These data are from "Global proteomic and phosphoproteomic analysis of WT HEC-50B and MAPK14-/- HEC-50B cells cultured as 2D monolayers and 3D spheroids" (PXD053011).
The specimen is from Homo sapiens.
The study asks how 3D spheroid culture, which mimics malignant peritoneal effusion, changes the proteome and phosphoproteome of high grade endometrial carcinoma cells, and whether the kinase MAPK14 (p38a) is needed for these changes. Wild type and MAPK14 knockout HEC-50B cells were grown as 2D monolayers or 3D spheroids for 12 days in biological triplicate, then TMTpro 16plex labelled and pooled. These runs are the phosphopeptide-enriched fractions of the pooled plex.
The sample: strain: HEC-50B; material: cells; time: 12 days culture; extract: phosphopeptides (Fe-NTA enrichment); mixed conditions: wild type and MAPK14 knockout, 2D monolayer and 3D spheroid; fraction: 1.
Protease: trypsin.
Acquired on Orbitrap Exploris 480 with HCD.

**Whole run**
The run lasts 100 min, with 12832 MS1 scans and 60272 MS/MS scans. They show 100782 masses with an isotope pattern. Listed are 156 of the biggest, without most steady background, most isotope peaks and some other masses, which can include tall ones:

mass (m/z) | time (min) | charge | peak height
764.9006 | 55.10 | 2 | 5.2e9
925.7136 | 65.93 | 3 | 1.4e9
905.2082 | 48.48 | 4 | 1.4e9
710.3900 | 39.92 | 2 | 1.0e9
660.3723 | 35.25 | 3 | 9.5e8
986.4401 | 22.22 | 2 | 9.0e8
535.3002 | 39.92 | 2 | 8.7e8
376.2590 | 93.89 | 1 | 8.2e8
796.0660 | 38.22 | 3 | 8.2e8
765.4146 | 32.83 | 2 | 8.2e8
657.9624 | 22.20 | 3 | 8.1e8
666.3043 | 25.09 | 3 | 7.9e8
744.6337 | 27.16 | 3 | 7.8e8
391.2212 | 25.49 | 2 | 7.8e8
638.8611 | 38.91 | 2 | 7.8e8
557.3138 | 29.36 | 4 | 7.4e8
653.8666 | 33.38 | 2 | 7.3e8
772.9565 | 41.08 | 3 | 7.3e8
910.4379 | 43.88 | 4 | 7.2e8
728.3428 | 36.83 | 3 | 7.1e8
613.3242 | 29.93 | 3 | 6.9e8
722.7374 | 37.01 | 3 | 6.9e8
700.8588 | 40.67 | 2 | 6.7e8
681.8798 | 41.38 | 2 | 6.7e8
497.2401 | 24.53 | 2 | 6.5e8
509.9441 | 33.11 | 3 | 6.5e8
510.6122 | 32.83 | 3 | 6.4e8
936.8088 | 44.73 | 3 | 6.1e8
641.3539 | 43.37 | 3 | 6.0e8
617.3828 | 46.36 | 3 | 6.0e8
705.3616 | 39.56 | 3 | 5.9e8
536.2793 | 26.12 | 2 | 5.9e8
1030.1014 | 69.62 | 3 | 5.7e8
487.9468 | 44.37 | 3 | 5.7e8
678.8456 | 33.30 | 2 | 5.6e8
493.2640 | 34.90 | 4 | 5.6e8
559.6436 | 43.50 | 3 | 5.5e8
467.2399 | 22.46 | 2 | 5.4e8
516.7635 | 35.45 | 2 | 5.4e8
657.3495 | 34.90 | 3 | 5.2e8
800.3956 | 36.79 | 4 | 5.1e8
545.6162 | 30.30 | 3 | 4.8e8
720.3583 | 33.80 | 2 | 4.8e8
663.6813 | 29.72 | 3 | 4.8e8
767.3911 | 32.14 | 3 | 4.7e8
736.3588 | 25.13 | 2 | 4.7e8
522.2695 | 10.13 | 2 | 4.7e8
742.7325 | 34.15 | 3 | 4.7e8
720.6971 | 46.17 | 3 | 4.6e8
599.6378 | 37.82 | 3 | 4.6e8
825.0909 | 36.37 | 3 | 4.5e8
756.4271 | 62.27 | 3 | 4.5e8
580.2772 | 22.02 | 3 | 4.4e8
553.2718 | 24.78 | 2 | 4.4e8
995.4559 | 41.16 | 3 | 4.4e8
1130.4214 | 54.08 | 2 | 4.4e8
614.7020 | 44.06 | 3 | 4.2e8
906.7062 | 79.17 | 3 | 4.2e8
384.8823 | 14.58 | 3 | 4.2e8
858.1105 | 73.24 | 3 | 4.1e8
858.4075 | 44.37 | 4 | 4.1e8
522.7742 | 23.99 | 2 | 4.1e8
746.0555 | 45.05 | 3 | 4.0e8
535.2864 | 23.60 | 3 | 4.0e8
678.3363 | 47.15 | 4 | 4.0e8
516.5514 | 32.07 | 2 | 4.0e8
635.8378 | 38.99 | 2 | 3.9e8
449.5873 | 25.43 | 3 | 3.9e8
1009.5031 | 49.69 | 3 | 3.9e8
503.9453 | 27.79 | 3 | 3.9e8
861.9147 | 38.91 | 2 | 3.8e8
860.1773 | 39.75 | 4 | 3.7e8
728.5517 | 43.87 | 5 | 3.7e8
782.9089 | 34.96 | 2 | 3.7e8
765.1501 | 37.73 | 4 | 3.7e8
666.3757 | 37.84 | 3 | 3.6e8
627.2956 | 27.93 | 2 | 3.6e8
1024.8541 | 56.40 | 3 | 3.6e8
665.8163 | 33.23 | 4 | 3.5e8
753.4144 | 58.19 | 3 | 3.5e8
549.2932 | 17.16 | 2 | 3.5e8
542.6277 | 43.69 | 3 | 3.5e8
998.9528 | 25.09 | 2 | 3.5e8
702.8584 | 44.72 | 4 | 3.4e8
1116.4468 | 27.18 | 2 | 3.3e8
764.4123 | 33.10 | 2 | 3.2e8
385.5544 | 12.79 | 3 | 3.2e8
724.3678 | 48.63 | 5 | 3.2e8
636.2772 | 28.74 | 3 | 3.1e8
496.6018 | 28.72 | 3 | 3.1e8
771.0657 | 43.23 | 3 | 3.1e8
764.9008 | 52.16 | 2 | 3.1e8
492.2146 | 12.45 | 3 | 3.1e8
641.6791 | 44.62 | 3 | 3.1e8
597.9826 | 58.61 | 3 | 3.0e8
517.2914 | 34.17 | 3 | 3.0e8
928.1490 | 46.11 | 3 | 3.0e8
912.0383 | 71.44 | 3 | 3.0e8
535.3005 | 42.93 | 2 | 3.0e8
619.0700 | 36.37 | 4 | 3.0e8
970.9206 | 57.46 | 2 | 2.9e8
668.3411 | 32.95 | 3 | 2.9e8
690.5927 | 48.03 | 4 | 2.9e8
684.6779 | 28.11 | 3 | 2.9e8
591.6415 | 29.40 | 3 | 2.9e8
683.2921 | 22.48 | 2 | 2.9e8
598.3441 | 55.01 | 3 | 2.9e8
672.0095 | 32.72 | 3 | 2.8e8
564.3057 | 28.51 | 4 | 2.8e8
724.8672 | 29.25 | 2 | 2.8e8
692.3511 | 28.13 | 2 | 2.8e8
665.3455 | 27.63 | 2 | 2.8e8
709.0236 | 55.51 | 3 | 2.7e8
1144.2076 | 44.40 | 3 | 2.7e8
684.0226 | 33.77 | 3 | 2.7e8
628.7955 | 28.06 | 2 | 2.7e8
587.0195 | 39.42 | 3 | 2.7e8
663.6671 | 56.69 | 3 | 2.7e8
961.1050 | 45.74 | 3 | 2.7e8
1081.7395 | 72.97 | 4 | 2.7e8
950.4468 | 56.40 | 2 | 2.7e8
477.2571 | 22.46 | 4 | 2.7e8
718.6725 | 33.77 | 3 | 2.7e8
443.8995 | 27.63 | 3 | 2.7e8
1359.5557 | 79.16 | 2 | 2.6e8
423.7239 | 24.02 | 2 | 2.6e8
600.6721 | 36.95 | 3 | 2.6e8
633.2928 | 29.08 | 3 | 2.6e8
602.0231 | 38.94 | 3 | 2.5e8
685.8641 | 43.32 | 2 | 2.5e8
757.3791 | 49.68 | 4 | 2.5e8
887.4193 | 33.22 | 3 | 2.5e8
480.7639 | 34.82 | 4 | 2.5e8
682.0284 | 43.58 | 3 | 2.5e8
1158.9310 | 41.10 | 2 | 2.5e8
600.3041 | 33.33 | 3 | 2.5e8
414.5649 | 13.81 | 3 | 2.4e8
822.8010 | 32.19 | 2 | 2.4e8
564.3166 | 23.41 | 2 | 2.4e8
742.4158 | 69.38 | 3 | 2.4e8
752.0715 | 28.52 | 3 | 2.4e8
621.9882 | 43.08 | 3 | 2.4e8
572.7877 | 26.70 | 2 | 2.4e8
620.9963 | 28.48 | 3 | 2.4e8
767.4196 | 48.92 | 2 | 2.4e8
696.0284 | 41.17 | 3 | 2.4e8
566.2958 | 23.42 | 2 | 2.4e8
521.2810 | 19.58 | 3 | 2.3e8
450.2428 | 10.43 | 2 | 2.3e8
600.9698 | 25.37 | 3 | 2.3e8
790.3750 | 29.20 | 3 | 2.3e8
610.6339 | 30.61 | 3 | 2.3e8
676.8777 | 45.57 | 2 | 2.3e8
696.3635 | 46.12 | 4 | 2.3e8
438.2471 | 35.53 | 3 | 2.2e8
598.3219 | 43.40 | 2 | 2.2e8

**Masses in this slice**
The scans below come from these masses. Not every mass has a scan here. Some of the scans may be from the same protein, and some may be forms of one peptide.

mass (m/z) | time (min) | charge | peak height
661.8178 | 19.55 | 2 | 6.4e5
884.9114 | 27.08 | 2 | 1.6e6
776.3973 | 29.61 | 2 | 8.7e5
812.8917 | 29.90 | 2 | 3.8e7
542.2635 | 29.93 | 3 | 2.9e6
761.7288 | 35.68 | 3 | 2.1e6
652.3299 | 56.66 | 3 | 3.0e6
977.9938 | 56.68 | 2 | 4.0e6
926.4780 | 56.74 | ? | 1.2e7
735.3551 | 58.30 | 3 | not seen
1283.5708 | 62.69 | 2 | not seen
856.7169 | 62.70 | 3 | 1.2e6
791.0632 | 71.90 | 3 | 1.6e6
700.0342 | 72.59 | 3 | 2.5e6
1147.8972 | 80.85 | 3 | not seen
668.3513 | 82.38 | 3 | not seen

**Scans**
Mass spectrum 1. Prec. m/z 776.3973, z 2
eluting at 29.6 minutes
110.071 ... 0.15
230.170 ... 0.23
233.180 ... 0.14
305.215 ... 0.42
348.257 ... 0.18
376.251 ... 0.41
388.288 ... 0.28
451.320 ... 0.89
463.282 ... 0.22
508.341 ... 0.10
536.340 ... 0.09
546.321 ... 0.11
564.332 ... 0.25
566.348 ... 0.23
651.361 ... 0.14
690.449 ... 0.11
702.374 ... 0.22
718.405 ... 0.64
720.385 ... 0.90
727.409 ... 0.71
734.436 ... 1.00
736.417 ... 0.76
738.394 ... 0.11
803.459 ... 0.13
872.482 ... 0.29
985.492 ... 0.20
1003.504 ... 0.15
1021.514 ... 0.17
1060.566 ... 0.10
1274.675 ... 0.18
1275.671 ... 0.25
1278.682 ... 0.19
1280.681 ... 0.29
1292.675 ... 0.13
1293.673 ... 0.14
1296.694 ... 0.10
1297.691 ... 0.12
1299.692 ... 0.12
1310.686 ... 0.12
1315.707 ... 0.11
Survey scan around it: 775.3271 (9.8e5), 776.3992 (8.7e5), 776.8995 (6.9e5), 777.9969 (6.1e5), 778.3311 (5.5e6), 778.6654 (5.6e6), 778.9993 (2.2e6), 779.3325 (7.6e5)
Labelled peaks:
734.436 y4
720.385 b5-H3PO4
451.320 y1
727.409 prec-H3PO4^2
305.215 tag ion
376.251 b1
564.332 b3
566.348 y2
463.282 b2
348.257 a1
1003.504 b8-H3PO4
651.361 b4
803.459 y5-H3PO4
546.321 b3-H2O
536.340 a3
Possible peptides:
1. [+304.2071]-ASTSS[+79.9663]PADK[+304.2071] (prob. 99%)
From: E3 ubiquitin-protein ligase UBR4 (UBR4, Q5T4S7)

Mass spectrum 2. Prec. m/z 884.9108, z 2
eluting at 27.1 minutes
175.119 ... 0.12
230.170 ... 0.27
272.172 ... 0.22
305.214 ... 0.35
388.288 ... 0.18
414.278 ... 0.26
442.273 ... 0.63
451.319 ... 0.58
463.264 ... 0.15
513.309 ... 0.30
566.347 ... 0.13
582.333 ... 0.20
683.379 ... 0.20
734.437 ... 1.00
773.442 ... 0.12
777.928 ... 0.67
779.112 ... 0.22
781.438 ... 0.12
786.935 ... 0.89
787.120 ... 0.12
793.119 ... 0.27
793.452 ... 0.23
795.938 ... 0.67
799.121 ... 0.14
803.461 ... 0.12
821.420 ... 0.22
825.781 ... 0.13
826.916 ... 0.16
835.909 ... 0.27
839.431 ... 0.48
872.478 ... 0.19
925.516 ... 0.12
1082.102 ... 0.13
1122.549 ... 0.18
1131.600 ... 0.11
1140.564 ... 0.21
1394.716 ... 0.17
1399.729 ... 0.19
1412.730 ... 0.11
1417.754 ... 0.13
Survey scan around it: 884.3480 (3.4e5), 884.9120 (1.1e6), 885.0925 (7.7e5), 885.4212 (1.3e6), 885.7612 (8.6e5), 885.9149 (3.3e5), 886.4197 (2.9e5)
Labelled peaks:
734.437 y4
442.273 b1
451.319 y1
305.214 tag ion
513.309 b2
414.278 a1
683.379 b4-H3PO4
582.333 b3-H3PO4
566.347 y2
803.461 y5-H3PO4
Possible peptides:
1. [+304.2071]-HAS[+79.9663]TSS[+79.9663]PADK[+304.2071] (prob. 40%)
2. [+304.2071]-HASTS[+79.9663]S[+79.9663]PADK[+304.2071] (prob. 40%)
3. [+304.2071]-HAST[+79.9663]SS[+79.9663]PADK[+304.2071] (prob. 10%)
From: E3 ubiquitin-protein ligase UBR4 (UBR4, Q5T4S7)

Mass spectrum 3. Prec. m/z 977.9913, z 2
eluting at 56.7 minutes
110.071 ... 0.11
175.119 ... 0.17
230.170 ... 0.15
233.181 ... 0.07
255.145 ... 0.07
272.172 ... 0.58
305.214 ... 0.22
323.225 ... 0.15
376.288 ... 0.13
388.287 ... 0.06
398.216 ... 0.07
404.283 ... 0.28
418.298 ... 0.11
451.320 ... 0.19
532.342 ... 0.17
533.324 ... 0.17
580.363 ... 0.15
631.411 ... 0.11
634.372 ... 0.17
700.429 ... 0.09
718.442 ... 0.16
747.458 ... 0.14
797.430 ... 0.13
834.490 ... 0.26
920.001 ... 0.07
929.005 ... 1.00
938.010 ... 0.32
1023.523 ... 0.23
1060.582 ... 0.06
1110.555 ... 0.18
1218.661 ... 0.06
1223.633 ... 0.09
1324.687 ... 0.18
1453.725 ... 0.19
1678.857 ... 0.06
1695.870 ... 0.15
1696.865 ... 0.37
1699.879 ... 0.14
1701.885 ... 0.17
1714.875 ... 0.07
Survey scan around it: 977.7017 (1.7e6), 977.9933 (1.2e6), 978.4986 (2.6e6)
Labelled peaks:
929.005 prec-H3PO4^2
272.172 y2
404.283 b1
834.490 b5
1023.523 y10-H3PO4
305.214 tag ion
1453.725 y14-H3PO4
1324.687 y13-H3PO4
1110.555 y11-H3PO4
175.119 y1
634.372 b3
533.324 b2
747.458 b4
797.430 y8-H3PO4
376.288 a1
1223.633 y12-H3PO4
398.216 y4-H3PO4
255.145 y2-NH3
1060.582 b7
1218.661 b9
Possible peptides:
1. [+304.2071]-VETLSPESALQGS[+79.9663]PR (prob. 99%)
From: Forkhead box protein C2 (FOXC2, Q99958)

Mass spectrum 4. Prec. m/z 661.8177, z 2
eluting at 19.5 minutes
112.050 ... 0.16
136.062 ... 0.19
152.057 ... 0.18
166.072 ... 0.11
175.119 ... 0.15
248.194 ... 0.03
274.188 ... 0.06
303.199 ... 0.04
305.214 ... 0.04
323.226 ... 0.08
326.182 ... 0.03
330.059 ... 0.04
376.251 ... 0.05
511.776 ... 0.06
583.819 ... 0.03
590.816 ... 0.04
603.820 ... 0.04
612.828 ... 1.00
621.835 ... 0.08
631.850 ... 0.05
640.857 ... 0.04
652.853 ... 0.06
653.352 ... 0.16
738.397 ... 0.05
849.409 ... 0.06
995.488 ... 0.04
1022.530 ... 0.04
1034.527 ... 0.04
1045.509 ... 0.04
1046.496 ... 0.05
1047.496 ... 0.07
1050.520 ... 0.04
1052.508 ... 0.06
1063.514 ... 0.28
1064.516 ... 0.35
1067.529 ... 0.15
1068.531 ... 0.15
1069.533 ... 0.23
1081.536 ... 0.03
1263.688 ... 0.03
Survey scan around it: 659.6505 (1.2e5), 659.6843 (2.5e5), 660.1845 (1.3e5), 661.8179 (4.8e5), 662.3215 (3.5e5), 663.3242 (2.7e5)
Labelled peaks:
612.828 prec-H3PO4^2
175.119 y1
274.188 y2
849.409 y9-H3PO4
376.251 b1
738.397 b5
1050.520 b9-H3PO4
305.214 tag ion
Possible peptides:
1. [+304.2071]-ASTSSSGS[+79.9663]VR (prob. 45%)
2. [+304.2071]-ASTSSS[+79.9663]GSVR (prob. 30%)
From: Protein ELFN1 (ELFN1, P0C7U0), if the peptide is right

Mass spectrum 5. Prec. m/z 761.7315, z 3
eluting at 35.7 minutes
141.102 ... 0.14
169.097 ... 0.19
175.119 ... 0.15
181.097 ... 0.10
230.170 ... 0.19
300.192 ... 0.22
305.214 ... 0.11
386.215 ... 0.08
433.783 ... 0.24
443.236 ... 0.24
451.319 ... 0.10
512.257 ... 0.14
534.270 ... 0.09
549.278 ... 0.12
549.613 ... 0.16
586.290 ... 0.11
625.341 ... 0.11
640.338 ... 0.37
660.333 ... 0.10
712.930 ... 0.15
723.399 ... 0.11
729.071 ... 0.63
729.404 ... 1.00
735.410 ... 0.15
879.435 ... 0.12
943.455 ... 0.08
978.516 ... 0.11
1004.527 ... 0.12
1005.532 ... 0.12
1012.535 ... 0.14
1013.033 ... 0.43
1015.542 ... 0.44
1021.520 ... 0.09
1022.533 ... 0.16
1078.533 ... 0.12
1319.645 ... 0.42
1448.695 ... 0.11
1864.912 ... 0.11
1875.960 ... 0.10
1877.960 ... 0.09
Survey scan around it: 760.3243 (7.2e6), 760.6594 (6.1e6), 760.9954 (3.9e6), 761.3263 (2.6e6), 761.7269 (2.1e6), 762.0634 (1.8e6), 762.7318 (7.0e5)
Labelled peaks:
729.404 prec-H3PO4^3 iso1
729.071 prec-H3PO4^3
1319.645 y15-H3PO4
443.236 y5
433.783 b2^2
175.119 y1
512.257 y6-H3PO4
1078.533 y12-H3PO4
305.214 tag ion
625.341 y7-H3PO4
1448.695 y16-H3PO4
660.333 y15-H3PO4^2
1021.520 y11-H3PO4
386.215 y4
Possible peptides:
1. [+304.2071]-K[+304.2071]EPGSGGPQNLS[+79.9663]GPGGR (prob. 99%)
From: Nonsense-mediated mRNA decay factor SMG9 (SMG9, Q9H0W8)

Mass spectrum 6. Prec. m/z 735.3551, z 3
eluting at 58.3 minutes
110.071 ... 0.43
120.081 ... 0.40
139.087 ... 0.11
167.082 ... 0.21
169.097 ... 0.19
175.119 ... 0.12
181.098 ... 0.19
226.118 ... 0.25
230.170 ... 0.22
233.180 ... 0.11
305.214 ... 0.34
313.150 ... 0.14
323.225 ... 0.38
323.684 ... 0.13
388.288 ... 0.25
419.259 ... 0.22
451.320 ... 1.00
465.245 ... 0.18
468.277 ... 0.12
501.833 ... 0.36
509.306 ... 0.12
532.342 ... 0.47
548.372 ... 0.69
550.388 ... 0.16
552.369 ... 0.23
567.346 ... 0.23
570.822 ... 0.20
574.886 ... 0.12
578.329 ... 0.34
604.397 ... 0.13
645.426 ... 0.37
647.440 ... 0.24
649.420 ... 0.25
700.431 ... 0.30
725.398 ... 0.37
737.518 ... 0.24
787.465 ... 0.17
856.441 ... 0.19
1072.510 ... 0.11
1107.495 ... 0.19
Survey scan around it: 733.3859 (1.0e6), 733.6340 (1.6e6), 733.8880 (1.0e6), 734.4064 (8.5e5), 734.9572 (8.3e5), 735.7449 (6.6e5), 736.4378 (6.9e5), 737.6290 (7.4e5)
Labelled peaks:
451.320 y1
120.081 imm F
725.398 b3
305.214 tag ion
578.329 b2
649.420 y3
552.369 y2
856.441 b4
465.245 b1
1072.510 b6
Possible peptides:
1. [+304.2071]-C[+57.0215]IFMSETQSS[+79.9663]PTK[+304.2071] (prob. 65%)
2. [+304.2071]-C[+57.0215]IFMSETQS[+79.9663]SPTK[+304.2071] (prob. 20%)
3. [+304.2071]-C[+57.0215]IFMSET[+79.9663]QSSPTK[+304.2071] (prob. 5%)
From: E3 SUMO-protein ligase PIAS2 (PIAS2, O75928)

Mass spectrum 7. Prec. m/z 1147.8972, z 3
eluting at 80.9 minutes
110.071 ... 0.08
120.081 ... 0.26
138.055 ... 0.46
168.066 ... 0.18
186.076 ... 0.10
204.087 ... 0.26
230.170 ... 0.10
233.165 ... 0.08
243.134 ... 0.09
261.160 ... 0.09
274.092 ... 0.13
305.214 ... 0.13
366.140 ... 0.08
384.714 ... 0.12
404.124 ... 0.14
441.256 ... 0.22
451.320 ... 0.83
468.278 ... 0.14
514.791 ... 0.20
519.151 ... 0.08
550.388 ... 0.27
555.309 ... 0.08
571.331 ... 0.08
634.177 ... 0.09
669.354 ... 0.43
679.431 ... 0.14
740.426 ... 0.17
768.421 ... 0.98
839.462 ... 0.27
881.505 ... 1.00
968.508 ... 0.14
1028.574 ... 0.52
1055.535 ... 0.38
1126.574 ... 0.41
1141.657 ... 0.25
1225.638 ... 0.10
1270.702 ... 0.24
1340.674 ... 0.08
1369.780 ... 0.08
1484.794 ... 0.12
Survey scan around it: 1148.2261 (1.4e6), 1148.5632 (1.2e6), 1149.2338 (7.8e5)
Labelled peaks:
881.505 b5
768.421 b4
451.320 y1
1028.574 b6
669.354 b3
1126.574 y7
1055.535 y6
550.388 y2
839.462 y4
120.081 imm F
1141.657 b7
1270.702 b8
740.426 a4
468.278 b1
968.508 y5
679.431 y3
404.124 int DC[+57.0215]Q
305.214 tag ion
1484.794 b10
1225.638 y8
243.134 int LE
261.160 int IF
1369.780 b9
519.151 int DDC[+57.0215]Q
1340.674 y9
233.165 int IF-CO
555.309 b2
Possible peptides:
1. [+304.2071]-YSNVIFLEVDVDDC[+57.0215]QDVASEC[+57.0215]EVK[+304.2071] (prob. 99%)
From: Thioredoxin (TXN, P10599)

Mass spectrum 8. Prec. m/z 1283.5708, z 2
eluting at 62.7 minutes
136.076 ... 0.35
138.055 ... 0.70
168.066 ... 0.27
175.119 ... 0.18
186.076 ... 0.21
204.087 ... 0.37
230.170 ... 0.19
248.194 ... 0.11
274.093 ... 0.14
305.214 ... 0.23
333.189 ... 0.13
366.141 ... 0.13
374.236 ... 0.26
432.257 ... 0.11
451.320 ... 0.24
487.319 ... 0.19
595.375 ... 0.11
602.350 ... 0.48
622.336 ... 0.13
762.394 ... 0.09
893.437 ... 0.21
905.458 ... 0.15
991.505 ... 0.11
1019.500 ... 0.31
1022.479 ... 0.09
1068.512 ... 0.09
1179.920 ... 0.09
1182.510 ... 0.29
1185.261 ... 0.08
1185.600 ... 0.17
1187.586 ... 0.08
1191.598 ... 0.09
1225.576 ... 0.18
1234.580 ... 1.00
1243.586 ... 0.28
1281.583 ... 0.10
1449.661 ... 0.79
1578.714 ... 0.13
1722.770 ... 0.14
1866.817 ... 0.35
Labelled peaks:
1234.580 prec-H3PO4^2
1449.661 y13
602.350 b3-H3PO4
1866.817 y18
1019.500 b8-H3PO4
1182.510 y10
305.214 tag ion
893.437 y8
487.319 b2-H3PO4
175.119 y1
1722.770 y16
1578.714 y14
333.189 y3
432.257 y4
1281.583 y11
1022.479 y9
762.394 y7
1187.586 b10-H3PO4
Possible peptides:
1. [+304.2071]-S[+79.9663]LDGSGSEPAVC[+57.0215]EMC[+57.0215]GIVGTR (prob. 99%)
From: Lethal(3)malignant brain tumor-like protein 2 (L3MBTL2, Q969R5)

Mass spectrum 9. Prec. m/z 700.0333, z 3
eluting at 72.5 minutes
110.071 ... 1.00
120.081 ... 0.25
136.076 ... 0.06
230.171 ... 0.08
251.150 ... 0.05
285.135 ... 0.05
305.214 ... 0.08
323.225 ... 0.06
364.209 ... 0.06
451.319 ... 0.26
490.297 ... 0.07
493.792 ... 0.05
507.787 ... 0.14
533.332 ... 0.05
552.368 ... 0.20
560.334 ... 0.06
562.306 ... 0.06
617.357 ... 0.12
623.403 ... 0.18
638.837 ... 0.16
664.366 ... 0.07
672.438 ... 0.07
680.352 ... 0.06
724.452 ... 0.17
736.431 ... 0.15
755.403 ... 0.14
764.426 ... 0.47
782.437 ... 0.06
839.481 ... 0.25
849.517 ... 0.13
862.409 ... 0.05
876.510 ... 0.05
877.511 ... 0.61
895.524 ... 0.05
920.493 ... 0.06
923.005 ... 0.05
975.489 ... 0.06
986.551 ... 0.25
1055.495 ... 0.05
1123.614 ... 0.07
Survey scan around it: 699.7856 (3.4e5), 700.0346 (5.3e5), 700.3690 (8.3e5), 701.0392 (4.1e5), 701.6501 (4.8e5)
Labelled peaks:
110.071 imm H
877.511 b6-H3PO4
764.426 b5-H3PO4
451.319 y1
986.551 y6
120.081 imm F
839.481 y5
552.368 y2
623.403 y3
724.452 y4
638.837 b9-H3PO4^2
755.403 y11-H3PO4^2
507.787 b7-H3PO4^2
617.357 b4-H3PO4
305.214 tag ion
1123.614 y7
975.489 b6
560.334 b3-H3PO4
562.306 y7^2
251.150 int LH
862.409 b5
285.135 int HF
Possible peptides:
1. [+304.2071]-SVS[+79.9663]GFLHFDTATK[+304.2071] (prob. 80%)
2. [+304.2071]-S[+79.9663]VSGFLHFDTATK[+304.2071] (prob. 15%)
From: Nuclear pore complex protein Nup205 (NUP205, Q92621)

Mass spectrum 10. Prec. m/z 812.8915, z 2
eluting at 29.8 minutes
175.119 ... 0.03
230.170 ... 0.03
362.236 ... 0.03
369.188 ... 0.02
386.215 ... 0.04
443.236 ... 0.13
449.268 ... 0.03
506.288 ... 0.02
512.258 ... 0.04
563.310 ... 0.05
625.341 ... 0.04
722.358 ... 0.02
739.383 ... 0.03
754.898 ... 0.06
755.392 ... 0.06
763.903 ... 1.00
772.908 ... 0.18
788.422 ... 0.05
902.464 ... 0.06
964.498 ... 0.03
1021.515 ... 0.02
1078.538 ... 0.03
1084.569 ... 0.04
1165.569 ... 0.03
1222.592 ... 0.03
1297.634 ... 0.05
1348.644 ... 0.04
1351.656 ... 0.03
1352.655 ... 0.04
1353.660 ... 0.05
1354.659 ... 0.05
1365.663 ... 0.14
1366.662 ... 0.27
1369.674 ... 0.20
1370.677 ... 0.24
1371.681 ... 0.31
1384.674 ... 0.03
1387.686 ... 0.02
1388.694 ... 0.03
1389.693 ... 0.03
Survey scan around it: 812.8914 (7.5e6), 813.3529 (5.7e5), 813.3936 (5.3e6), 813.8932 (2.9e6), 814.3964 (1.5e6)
Compared with scan 5, this peptide measures about 658.40 Da lighter. The peaks in common include that scan's y1, y4 and y5.
Labelled peaks:
763.903 prec-H3PO4^2
443.236 y5
902.464 b7
563.310 b4
788.422 b6
1084.569 b9-H3PO4
512.258 y6-H3PO4
625.341 y7-H3PO4
386.215 y4
1078.538 y12-H3PO4
1165.569 y13-H3PO4
175.119 y1
964.498 y10-H3PO4
362.236 b1
449.268 b2
739.383 y8-H3PO4
369.188 y4-NH3
506.288 b3
1021.515 y11-H3PO4
Possible peptides:
1. [+304.2071]-GSGGPQNLS[+79.9663]GPGGR (prob. 99%)
From: Nonsense-mediated mRNA decay factor SMG9 (SMG9, Q9H0W8)

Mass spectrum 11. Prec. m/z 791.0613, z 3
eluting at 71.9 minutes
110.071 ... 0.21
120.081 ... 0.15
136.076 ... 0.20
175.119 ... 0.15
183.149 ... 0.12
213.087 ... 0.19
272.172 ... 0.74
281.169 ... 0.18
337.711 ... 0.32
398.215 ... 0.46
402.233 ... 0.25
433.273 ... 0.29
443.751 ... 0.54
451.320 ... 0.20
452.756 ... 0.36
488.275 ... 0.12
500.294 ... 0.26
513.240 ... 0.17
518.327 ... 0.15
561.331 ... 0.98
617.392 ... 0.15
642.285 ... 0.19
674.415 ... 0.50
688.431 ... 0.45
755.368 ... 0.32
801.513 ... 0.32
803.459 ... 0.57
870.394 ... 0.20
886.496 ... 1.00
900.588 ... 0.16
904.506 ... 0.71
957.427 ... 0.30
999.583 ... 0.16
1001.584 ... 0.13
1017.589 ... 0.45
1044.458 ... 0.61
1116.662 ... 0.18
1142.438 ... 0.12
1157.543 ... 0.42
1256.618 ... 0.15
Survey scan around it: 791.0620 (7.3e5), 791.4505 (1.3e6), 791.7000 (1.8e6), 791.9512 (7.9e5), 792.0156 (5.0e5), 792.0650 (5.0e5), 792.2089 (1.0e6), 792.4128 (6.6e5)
Labelled peaks:
886.496 b5-H2O
561.331 b2
272.172 y2
904.506 b5
1044.458 y10-H3PO4
803.459 b4
674.415 b3
398.215 y4-H3PO4
1017.589 b6
1157.543 y11-H3PO4
755.368 y7-H3PO4
957.427 y9-H3PO4
433.273 b1
870.394 y8-H3PO4
642.285 y6-H3PO4
1116.662 b7
513.240 y5-H3PO4
999.583 b6-H2O
1256.618 y12-H3PO4
175.119 y1
1142.438 y10
Possible peptides:
1. [+304.2071]-QQLETLVLSSDLEDGS[+79.9663]PR (prob. 99%)
From: Caspase recruitment domain-containing protein 9 (CARD9, Q9H257)

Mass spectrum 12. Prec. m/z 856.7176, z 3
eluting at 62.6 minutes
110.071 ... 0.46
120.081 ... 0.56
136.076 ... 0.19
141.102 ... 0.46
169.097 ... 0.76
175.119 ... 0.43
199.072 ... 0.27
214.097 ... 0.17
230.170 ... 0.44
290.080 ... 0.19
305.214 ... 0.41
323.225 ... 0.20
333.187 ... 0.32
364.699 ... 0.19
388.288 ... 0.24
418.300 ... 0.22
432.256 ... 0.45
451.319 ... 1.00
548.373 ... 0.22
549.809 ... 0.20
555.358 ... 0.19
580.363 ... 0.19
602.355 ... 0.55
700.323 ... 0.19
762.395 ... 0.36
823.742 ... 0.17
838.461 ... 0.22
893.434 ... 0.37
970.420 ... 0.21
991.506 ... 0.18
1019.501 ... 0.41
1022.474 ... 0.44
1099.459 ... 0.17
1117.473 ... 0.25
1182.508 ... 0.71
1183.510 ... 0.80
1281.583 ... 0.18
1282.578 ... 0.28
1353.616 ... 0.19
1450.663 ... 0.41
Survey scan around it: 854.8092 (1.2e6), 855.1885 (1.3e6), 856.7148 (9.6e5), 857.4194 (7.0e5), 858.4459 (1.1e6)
Labelled peaks:
1183.510 y10 iso1
1182.508 y10
432.256 y4
1022.474 y9
175.119 y1
1019.501 b8-H3PO4
305.214 tag ion
893.434 y8
762.395 y7
333.187 y3
1282.578 y11 iso1
1117.473 b8
970.420 b7-H2O
700.323 b3
1281.583 y11
1099.459 b8-H2O
Possible peptides:
1. [+304.2071]-S[+79.9663]LDGSGSEPAVC[+57.0215]EMC[+57.0215]GIVGTR picked at isotope +2 (prob. 85%)
2. [+304.2071]-SLDGS[+79.9663]GSEPAVC[+57.0215]EMC[+57.0215]GIVGTR picked at isotope +2 (prob. 15%)
From: Lethal(3)malignant brain tumor-like protein 2 (L3MBTL2, Q969R5)

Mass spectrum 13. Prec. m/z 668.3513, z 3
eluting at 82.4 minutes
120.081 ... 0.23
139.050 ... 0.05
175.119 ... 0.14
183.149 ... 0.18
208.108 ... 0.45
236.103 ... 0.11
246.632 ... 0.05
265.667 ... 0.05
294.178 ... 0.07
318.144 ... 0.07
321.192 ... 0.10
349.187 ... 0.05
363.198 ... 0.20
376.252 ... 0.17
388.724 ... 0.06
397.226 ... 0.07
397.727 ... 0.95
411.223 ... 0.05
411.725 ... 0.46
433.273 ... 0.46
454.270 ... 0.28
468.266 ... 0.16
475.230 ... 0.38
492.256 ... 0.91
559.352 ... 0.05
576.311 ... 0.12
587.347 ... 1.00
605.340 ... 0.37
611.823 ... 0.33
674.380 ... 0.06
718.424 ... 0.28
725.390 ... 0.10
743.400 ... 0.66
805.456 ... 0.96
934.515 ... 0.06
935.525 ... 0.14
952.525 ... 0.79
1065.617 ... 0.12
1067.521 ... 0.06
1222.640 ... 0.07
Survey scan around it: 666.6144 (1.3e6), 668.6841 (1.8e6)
Labelled peaks:
587.347 b4
805.456 y7
492.256 y4
952.525 y8
743.400 b6-H3PO4
433.273 b2
475.230 y4-NH3
605.340 y5
718.424 y6
120.081 imm F
376.252 b1
175.119 y1
1065.617 y9
318.144 int PGY
674.380 b5
934.515 y8-H2O
559.352 a4
246.632 y4^2
Possible peptides:
1. [+304.2071]-AGPGSS[+79.9663]PLFSLLPGYR (prob. 95%)
From: Nonsense-mediated mRNA decay factor SMG9 (SMG9, Q9H0W8)

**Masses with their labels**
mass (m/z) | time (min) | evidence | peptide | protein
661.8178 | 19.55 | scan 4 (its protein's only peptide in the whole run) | [+304.2071]-ASTSSSGS[+79.9663]VR (only a guess) | ELFN1, if the peptide is right (rests on one peptide)
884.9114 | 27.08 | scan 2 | [+304.2071]-HAS[+79.9663]TSS[+79.9663]PADK[+304.2071] (site uncertain) | UBR4
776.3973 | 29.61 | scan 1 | [+304.2071]-ASTSS[+79.9663]PADK[+304.2071] | UBR4
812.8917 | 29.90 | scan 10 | [+304.2071]-GSGGPQNLS[+79.9663]GPGGR | SMG9
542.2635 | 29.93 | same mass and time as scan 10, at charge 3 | [+304.2071]-GSGGPQNLS[+79.9663]GPGGR | SMG9
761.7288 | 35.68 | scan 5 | [+304.2071]-K[+304.2071]EPGSGGPQNLS[+79.9663]GPGGR | SMG9
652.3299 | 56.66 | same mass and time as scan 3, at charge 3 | [+304.2071]-VETLSPESALQGS[+79.9663]PR | FOXC2
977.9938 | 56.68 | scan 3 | [+304.2071]-VETLSPESALQGS[+79.9663]PR | FOXC2
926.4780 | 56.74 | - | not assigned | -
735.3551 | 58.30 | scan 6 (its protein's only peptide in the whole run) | [+304.2071]-C[+57.0215]IFMSETQSS[+79.9663]PTK[+304.2071] (site uncertain) | PIAS2 (rests on one peptide)
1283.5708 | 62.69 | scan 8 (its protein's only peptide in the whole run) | [+304.2071]-S[+79.9663]LDGSGSEPAVC[+57.0215]EMC[+57.0215]GIVGTR | L3MBTL2 (rests on one peptide)
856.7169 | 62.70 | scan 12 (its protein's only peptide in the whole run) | [+304.2071]-S[+79.9663]LDGSGSEPAVC[+57.0215]EMC[+57.0215]GIVGTR picked at isotope +2 (site uncertain) | L3MBTL2 (rests on one peptide)
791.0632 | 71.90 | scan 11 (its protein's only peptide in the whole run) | [+304.2071]-QQLETLVLSSDLEDGS[+79.9663]PR | CARD9 (rests on one peptide)
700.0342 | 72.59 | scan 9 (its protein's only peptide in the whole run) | [+304.2071]-SVS[+79.9663]GFLHFDTATK[+304.2071] (site uncertain) | NUP205 (rests on one peptide)
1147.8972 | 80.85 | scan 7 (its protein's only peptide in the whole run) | [+304.2071]-YSNVIFLEVDVDDC[+57.0215]QDVASEC[+57.0215]EVK[+304.2071] | TXN (rests on one peptide)
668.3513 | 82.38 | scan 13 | [+304.2071]-AGPGSS[+79.9663]PLFSLLPGYR | SMG9

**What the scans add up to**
- Scans 1 and 2: 2 peptides of E3 ubiquitin-protein ligase UBR4 (UBR4, Q5T4S7). These scans cover residues 1758-1767 of its 5183 residues.
- Scans 5, 10 and 13: 3 peptides of Nonsense-mediated mRNA decay factor SMG9 (SMG9, Q9H0W8). These scans cover residues 21-37 and 446-461 of its 520 residues.